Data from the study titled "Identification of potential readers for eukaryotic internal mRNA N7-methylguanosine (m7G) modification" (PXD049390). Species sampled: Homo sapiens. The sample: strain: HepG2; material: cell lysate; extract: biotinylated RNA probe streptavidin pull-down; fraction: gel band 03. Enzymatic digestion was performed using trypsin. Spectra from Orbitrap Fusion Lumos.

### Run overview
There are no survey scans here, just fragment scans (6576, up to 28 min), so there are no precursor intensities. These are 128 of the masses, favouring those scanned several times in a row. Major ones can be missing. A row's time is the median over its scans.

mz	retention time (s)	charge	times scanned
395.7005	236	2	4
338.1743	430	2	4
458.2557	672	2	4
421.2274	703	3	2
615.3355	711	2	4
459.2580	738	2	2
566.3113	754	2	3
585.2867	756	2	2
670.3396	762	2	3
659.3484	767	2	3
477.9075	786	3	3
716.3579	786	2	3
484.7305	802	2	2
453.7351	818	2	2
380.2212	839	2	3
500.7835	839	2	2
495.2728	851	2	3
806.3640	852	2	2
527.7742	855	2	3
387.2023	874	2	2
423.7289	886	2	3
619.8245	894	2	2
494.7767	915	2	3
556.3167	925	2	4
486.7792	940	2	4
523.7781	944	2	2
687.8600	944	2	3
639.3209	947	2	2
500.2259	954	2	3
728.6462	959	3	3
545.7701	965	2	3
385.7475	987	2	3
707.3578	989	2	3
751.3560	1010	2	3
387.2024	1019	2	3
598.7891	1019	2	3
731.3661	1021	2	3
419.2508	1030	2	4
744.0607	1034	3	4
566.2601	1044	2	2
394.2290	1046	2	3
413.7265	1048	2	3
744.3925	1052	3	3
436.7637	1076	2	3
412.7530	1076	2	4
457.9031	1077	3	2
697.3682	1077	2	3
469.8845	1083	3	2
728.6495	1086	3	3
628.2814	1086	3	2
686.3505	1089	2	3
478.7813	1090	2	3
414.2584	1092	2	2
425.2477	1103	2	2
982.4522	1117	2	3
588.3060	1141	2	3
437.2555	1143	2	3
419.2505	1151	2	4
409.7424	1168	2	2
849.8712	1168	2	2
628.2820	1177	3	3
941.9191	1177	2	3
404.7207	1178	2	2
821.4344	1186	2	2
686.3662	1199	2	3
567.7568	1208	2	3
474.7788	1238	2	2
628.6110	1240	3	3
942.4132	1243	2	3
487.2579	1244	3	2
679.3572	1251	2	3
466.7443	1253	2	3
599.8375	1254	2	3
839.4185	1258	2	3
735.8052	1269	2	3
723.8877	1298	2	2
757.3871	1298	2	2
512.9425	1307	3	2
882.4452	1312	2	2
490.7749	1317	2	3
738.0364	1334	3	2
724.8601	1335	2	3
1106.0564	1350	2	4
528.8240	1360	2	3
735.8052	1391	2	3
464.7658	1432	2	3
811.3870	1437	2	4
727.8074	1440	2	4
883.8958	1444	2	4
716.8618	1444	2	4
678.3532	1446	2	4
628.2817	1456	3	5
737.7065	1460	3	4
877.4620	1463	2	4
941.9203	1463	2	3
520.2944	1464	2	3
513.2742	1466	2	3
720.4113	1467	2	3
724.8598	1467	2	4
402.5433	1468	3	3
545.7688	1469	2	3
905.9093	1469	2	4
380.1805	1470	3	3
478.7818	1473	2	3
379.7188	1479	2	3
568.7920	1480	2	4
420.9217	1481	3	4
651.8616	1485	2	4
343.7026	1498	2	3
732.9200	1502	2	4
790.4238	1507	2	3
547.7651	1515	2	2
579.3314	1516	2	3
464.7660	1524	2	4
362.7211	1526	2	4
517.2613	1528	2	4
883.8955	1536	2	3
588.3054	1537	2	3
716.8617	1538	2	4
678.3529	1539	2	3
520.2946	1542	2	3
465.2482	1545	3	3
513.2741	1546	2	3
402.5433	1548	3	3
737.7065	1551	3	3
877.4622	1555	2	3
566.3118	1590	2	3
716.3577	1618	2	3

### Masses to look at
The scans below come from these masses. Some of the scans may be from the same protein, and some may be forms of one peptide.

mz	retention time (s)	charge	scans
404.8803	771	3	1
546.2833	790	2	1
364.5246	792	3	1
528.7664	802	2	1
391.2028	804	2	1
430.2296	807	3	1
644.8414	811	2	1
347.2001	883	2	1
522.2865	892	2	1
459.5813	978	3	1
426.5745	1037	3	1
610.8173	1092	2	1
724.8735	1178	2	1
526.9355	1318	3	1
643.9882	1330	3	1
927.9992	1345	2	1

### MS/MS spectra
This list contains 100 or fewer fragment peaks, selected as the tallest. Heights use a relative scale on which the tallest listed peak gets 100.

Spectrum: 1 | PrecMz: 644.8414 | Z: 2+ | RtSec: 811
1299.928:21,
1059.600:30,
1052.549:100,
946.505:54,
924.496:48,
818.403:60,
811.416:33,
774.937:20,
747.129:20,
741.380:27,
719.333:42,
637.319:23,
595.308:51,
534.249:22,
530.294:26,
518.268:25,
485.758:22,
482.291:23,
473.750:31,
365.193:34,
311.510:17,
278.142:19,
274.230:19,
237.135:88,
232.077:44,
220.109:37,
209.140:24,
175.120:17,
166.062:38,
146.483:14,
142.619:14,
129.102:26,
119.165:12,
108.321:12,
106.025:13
Best candidate: VHQIAEEHGLR (almost certain, 99%)
Protein: DNA-binding protein SMUBP-2 (IGHMBP2, P38935)
Matched peaks: 175.120 = y1 | 209.140 = a2 | 237.135 = b2 | 365.193 = b3 | 482.291 = y4 | 518.268 = y9-NH3²⁺ | 595.308 = y10²⁺ | 811.416 = y7 | 924.496 = y8 | 1052.549 = y9

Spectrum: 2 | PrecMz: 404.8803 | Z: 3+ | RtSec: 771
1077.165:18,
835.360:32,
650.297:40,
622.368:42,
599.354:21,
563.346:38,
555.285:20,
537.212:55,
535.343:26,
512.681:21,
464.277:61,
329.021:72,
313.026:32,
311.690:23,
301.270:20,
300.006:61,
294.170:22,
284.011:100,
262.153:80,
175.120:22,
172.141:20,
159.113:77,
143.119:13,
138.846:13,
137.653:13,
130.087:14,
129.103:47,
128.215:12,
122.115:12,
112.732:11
Best candidate: RHVAVIC(+57.02)DSR (almost certain, 99%)
Protein: DNA-binding protein SMUBP-2 (IGHMBP2, P38935)
Matched peaks: 175.120 = y1 | 262.153 = y2 | 294.170 = b2 | 464.277 = b4 | 537.212 = y4 | 563.346 = b5 | 650.297 = y5

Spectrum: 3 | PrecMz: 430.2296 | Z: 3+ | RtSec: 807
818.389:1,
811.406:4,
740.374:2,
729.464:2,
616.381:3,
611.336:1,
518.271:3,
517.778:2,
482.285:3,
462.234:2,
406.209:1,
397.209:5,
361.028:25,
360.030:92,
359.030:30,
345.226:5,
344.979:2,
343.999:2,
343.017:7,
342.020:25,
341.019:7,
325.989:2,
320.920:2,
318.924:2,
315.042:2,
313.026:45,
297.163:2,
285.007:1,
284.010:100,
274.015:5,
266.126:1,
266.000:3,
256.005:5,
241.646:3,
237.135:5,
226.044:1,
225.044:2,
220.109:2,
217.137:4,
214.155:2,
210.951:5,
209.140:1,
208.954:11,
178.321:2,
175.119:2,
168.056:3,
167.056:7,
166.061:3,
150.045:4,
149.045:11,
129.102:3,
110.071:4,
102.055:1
The same neutral mass as scan 1, at another charge and at about the same time. The peaks in common include scan 1's b2, y1, y4 and y7.
Best candidate: VHQIAEEHGLR (highly likely, 90%)
Protein: DNA-binding protein SMUBP-2 (IGHMBP2, P38935)
Matched peaks: 102.055 = Imm-E | 110.071 = Imm-H | 175.119 = y1 | 209.140 = a2 | 237.135 = b2 | 241.646 = y4²⁺ | 297.163 = y5-H2O²⁺ | 345.226 = y3 | 397.209 = y7-H2O²⁺ | 406.209 = y7²⁺ | 482.285 = y4 | 517.778 = y9-H2O²⁺ | 518.271 = y9-NH3²⁺ | 611.336 = y5 | 740.374 = y6 | 811.406 = y7

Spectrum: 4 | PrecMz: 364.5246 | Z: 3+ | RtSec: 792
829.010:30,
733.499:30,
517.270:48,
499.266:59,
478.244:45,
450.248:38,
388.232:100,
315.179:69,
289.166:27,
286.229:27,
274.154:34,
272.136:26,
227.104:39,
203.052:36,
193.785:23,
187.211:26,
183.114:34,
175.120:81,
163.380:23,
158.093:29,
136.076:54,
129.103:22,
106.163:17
Best candidate: GTRYPEVNR (almost certain, 99%)
Protein: Death domain-associated protein 6 (DAXX, Q9UER7)
Matched peaks: 136.076 = Imm-Y | 158.093 = b3²⁺ | 175.120 = y1 | 227.104 = internal PE | 272.136 = y2-NH3 | 289.166 = y2 | 315.179 = b3 | 388.232 = y3 | 450.248 = a4 | 478.244 = b4 | 499.266 = y4-H2O | 517.270 = y4

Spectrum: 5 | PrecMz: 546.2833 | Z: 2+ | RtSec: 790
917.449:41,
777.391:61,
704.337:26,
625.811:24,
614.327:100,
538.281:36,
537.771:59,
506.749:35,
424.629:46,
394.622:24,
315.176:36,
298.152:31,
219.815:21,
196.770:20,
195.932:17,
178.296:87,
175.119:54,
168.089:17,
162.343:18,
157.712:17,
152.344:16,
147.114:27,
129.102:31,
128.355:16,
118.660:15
Best candidate: GTRYPEVNR (highly likely, 95%)
Protein: Death domain-associated protein 6 (DAXX, Q9UER7)
Matched peaks: 175.119 = y1 | 298.152 = b3-NH3 | 315.176 = b3 | 537.771 = precursor-NH3²⁺ | 614.327 = y5 | 704.337 = b6 | 777.391 = y6 | 917.449 = b8

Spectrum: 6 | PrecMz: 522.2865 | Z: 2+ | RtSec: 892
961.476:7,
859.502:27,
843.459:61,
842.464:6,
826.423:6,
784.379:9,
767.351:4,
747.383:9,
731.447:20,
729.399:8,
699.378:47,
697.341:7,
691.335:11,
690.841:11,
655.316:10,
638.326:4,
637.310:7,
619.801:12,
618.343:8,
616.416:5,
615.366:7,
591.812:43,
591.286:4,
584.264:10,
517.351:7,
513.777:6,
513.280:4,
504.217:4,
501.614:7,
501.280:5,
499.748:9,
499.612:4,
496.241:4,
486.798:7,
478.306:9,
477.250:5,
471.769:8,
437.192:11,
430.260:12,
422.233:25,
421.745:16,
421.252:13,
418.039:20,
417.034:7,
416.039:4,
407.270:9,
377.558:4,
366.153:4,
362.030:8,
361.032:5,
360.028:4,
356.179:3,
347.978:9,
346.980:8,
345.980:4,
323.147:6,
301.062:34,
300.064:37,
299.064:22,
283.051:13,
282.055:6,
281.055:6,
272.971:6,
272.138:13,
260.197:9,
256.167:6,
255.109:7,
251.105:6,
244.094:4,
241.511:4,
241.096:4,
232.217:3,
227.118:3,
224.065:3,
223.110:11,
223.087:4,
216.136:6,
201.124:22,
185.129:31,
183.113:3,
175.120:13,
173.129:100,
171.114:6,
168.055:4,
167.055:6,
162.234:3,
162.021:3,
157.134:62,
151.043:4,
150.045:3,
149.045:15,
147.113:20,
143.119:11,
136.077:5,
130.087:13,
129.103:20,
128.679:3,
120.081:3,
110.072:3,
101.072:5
Best candidate: TVNNHAFLK (almost certain, 99%)
Protein: DNA-binding protein SMUBP-2 (IGHMBP2, P38935)
Matched peaks: 110.072 = Imm-H | 120.081 = Imm-F | 129.103 = y1-H2O | 130.087 = y1-NH3 | 147.113 = y1 | 173.129 = a2 | 183.113 = b2-H2O | 201.124 = b2 | 260.197 = y2 | 323.147 = internal NHA | 366.153 = internal NNH | 407.270 = y3 | 422.233 = y7²⁺ | 437.192 = internal NNHA | 471.769 = y8²⁺ | 478.306 = y4 | 513.280 = precursor-H2O²⁺ | 513.777 = precursor-NH3²⁺ | 615.366 = y5 | 637.310 = b6 | 729.399 = y6 | 767.351 = b7-NH3 | 784.379 = b7 | 826.423 = y7-NH3 | 843.459 = y7

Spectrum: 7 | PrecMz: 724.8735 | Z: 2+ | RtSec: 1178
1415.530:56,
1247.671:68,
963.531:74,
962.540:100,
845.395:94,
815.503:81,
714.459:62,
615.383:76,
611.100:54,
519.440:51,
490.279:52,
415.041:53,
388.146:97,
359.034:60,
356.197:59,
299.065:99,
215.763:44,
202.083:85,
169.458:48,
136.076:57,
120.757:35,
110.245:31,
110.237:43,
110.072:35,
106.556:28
Best candidate: NSGEVM(+15.99)TVGINAIK (highly likely, 90%)
Protein: Protein SDA1 homolog (SDAD1, Q9NVU7)
Matched peaks: 202.083 = b2 | 356.197 = internal GINA | 388.146 = b4 | 615.383 = y6 | 714.459 = y7 | 815.503 = y8 | 962.540 = y9 | 1247.671 = y12

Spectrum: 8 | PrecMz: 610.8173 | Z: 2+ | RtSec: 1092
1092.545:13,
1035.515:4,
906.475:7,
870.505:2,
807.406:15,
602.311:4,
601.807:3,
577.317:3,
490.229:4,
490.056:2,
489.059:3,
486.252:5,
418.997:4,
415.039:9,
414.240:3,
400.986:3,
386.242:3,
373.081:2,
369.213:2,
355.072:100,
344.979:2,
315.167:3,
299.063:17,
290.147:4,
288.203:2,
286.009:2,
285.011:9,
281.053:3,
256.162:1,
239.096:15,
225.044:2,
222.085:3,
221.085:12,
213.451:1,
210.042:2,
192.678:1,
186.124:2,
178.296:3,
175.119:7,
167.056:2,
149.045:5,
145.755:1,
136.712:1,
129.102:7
Best candidate: KGEVGFLAEDR (almost certain, 99%)
Protein: DNA-binding protein SMUBP-2 (IGHMBP2, P38935)
Matched peaks: 175.119 = y1 | 186.124 = b2 | 290.147 = y2 | 315.167 = b3 | 386.242 = a4 | 414.240 = b4 | 490.229 = y4 | 601.807 = precursor-H2O²⁺ | 602.311 = precursor-NH3²⁺ | 807.406 = y7 | 906.475 = y8 | 1035.515 = y9 | 1092.545 = y10

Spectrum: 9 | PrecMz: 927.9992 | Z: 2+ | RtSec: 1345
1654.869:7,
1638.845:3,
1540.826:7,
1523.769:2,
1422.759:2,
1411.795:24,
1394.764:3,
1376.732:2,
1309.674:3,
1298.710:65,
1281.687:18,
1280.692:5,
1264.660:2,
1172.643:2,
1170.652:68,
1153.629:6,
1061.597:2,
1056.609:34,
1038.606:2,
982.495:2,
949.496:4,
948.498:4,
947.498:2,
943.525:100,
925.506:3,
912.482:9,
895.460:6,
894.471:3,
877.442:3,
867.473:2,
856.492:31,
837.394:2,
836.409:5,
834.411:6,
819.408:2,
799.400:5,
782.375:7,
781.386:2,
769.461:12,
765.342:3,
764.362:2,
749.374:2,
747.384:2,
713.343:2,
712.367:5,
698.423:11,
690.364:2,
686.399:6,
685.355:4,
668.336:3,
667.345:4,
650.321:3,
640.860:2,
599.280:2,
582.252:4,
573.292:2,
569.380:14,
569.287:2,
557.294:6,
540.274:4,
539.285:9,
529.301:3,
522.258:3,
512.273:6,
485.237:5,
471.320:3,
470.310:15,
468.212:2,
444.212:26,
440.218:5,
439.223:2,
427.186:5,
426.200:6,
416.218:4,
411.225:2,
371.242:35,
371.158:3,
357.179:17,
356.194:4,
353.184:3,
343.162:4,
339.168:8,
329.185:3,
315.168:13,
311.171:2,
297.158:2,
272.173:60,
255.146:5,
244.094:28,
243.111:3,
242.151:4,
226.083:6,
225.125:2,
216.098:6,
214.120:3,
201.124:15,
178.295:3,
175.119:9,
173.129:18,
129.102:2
Best candidate: TVNELQNLSSAEVVVPR (almost certain, 99%)
Protein: Insulin-like growth factor 2 mRNA-binding protein 3 (IGF2BP3, O00425)
Matched peaks: 173.129 = a2 | 175.119 = y1 | 201.124 = b2 | 214.120 = internal VN | 216.098 = internal NE-CO | 226.083 = internal NE-H2O | 242.151 = internal LQ | 243.111 = internal QN | 244.094 = internal NE | 255.146 = y2-NH3 | 272.173 = y2 | 297.158 = b3-H2O | 315.168 = b3 | 339.168 = internal NEL-H2O | 343.162 = internal VNE | 356.194 = internal LQN | 357.179 = internal NEL | 371.242 = y3 | 416.218 = a4 | 426.200 = b4-H2O | 427.186 = b4-NH3 | 444.212 = b4 | 470.310 = y4 | 485.237 = internal NELQ | 529.301 = a5 | 539.285 = b5-H2O | 540.274 = b5-NH3 | 557.294 = b5 | 569.380 = y5 | 640.860 = y12-H2O²⁺ | 667.345 = b6-H2O | 685.355 = b6 | 698.423 = y6 | 769.461 = y7 | 781.386 = b7-H2O | 782.375 = b7-NH3 | 799.400 = b7 | 856.492 = y8 | 894.471 = b8-H2O | 895.460 = b8-NH3 | 912.482 = b8 | 925.506 = y9-H2O | 943.525 = y9 | 982.495 = b9-NH3 | 1038.606 = y10-H2O | 1056.609 = y10 | 1153.629 = y11-NH3 | 1170.652 = y11 | 1280.692 = y12-H2O | 1281.687 = y12-NH3 | 1298.710 = y12 | 1394.764 = y13-NH3 | 1411.795 = y13 | 1540.826 = y14 | 1654.869 = y15

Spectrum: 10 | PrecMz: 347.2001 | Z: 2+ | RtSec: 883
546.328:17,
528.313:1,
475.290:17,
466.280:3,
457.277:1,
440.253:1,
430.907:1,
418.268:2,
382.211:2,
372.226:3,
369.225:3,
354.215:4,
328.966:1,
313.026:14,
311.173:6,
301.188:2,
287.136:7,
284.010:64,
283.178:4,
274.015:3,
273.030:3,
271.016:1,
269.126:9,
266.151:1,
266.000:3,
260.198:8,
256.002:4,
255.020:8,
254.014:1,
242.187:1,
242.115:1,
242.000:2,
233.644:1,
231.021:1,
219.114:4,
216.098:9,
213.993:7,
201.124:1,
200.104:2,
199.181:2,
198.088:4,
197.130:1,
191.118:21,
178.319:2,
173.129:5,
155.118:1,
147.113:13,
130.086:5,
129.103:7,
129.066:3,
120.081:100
Best candidate: FAGASIK (more likely than not, 80%)
Protein: Insulin-like growth factor 2 mRNA-binding protein 3 (IGF2BP3, O00425) (or a close relative), if the peptide is right
Matched peaks: 120.081 = Imm-F | 129.066 = internal AG | 129.103 = y1-H2O | 130.086 = y1-NH3 | 147.113 = y1 | 191.118 = a2 | 198.088 = internal GAS-H2O | 200.104 = internal AGA | 201.124 = y4-NH3²⁺ | 216.098 = internal GAS | 219.114 = b2 | 242.187 = y2-H2O | 260.198 = y2 | 287.136 = internal AGAS | 418.268 = y4 | 457.277 = y5-H2O | 475.290 = y5 | 528.313 = y6-H2O | 546.328 = y6

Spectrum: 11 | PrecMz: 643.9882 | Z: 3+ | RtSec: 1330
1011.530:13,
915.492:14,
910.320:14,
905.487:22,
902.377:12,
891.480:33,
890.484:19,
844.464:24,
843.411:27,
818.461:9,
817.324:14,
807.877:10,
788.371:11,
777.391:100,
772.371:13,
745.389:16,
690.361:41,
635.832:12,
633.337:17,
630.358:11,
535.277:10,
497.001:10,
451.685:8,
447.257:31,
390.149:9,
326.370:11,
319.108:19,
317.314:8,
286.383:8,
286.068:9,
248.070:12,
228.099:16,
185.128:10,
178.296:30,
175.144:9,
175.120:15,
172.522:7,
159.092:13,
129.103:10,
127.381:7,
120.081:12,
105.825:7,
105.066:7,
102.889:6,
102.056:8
Best candidate: VLC(+57.02)C(+57.02)APSNIAVDNLVER (highly likely, 90%)
Protein: DNA-binding protein SMUBP-2 (IGHMBP2, P38935)
Matched peaks: 102.056 = Imm-E | 175.120 = y1 | 630.358 = y5 | 690.361 = y13-H2O²⁺ | 745.389 = y6 | 844.464 = y7 | 902.377 = b8 | 915.492 = y8

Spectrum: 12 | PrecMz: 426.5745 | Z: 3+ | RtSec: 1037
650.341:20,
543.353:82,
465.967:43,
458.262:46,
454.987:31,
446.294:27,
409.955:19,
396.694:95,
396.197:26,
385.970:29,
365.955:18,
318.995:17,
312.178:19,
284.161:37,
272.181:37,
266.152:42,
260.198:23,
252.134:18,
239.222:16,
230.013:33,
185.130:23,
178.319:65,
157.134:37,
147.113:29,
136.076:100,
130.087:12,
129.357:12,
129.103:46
Best candidate: KTIDYNPSVIK (almost certain, 99%)
Protein: pre-mRNA 3' end processing protein WDR33 (WDR33, Q9C0J8)
Matched peaks: 129.103 = y1-H2O | 130.087 = y1-NH3 | 136.076 = Imm-Y | 147.113 = y1 | 260.198 = y2 | 266.152 = internal PSV-H2O | 272.181 = y5²⁺ | 284.161 = internal PSV | 446.294 = y4 | 458.262 = b4 | 543.353 = y5

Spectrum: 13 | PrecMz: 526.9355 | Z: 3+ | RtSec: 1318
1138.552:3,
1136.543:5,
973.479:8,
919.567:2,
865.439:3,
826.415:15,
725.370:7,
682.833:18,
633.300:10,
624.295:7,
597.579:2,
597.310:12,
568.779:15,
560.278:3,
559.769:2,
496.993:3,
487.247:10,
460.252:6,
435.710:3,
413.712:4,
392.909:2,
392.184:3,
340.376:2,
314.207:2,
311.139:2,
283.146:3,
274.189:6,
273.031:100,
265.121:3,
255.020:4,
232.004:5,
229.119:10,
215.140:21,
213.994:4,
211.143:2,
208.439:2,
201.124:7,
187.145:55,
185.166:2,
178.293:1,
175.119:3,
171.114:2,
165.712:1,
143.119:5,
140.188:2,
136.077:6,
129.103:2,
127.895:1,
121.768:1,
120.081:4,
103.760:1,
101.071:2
Best candidate: TLVEYFTQHGEVR (almost certain, 99%)
Protein: DNA-binding protein SMUBP-2 (IGHMBP2, P38935)
Matched peaks: 101.071 = Imm-Q | 120.081 = Imm-F | 136.077 = Imm-Y | 175.119 = y1 | 187.145 = a2 | 201.124 = internal VE-CO | 215.140 = b2 | 229.119 = internal VE | 274.189 = y2 | 283.146 = internal YF-CO | 311.139 = internal YF | 314.207 = b3 | 392.184 = internal VEY | 413.712 = y7²⁺ | 460.252 = y4 | 487.247 = y8²⁺ | 559.769 = y9-H2O²⁺ | 560.278 = b9²⁺ | 568.779 = y9²⁺ | 597.310 = y5 | 624.295 = y10-H2O²⁺ | 633.300 = y10²⁺ | 682.833 = y11²⁺ | 725.370 = y6 | 826.415 = y7 | 973.479 = y8 | 1136.543 = y9

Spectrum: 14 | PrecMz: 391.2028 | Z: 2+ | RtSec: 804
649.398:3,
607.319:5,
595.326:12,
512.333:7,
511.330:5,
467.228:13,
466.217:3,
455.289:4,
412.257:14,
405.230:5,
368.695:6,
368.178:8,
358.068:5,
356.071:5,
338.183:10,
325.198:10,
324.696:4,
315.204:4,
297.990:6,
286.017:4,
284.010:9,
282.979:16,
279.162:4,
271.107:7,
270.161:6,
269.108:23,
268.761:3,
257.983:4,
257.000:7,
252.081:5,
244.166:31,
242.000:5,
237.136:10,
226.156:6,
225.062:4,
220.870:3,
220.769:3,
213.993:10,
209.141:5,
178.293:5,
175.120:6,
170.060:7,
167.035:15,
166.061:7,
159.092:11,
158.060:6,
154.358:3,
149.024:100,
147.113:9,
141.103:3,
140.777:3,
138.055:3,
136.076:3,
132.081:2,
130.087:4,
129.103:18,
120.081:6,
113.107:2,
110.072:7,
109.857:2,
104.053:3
Best candidate: no confident match

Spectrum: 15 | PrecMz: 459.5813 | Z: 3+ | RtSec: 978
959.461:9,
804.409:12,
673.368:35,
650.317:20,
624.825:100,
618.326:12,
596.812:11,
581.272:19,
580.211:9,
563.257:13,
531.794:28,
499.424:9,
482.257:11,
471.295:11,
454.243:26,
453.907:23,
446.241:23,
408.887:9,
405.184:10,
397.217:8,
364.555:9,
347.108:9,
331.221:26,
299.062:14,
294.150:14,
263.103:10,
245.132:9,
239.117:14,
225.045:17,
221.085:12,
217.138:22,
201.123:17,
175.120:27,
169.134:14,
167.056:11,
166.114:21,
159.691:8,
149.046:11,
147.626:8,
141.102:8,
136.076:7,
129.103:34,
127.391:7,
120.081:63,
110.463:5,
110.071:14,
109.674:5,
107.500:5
Best candidate: KGEVGFLAEDRR (almost certain, 99%)
Protein: DNA-binding protein SMUBP-2 (IGHMBP2, P38935)
Matched peaks: 120.081 = Imm-F | 166.114 = y2²⁺ | 175.120 = y1 | 331.221 = y2 | 446.241 = y3 | 453.907 = precursor-NH3³⁺ | 454.243 = precursor-NH3³⁺ 13C | 482.257 = y8²⁺ | 531.794 = y9²⁺ | 618.326 = b6 | 624.825 = y11²⁺

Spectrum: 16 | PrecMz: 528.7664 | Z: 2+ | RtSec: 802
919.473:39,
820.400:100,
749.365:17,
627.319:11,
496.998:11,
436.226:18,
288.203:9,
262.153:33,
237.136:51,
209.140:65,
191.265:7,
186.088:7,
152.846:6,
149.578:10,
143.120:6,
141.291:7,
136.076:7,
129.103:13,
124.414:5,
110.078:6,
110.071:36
Best candidate: HVAVIC(+57.02)DSR (almost certain, 98%)
Protein: DNA-binding protein SMUBP-2 (IGHMBP2, P38935)
Matched peaks: 110.071 = Imm-H | 209.140 = a2 | 237.136 = b2 | 262.153 = y2 | 749.365 = y6 | 820.400 = y7 | 919.473 = y8

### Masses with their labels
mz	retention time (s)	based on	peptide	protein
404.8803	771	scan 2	RHVAVIC(+57.02)DSR	IGHMBP2
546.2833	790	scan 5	GTRYPEVNR	DAXX
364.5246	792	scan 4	GTRYPEVNR	DAXX
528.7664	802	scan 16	HVAVIC(+57.02)DSR	IGHMBP2
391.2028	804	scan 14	unknown	-
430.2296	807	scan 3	VHQIAEEHGLR	IGHMBP2
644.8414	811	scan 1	VHQIAEEHGLR	IGHMBP2
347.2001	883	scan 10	FAGASIK (uncertain)	IGF2BP3 (or a close relative), if the peptide is right
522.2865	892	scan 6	TVNNHAFLK	IGHMBP2
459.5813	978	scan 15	KGEVGFLAEDRR	IGHMBP2
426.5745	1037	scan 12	KTIDYNPSVIK	WDR33
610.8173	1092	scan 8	KGEVGFLAEDR	IGHMBP2
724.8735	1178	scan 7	NSGEVM(+15.99)TVGINAIK	SDAD1
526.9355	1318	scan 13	TLVEYFTQHGEVR	IGHMBP2
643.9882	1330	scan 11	VLC(+57.02)C(+57.02)APSNIAVDNLVER	IGHMBP2
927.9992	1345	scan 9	TVNELQNLSSAEVVVPR	IGF2BP3

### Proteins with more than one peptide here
- Scans 1, 2, 3, 6, 8, 11, 13, 15 and 16: 8 peptides of DNA-binding protein SMUBP-2 (IGHMBP2, P38935). These scans cover residues 238-254, 585-596, 606-637 and 758-768 of its 993 residues.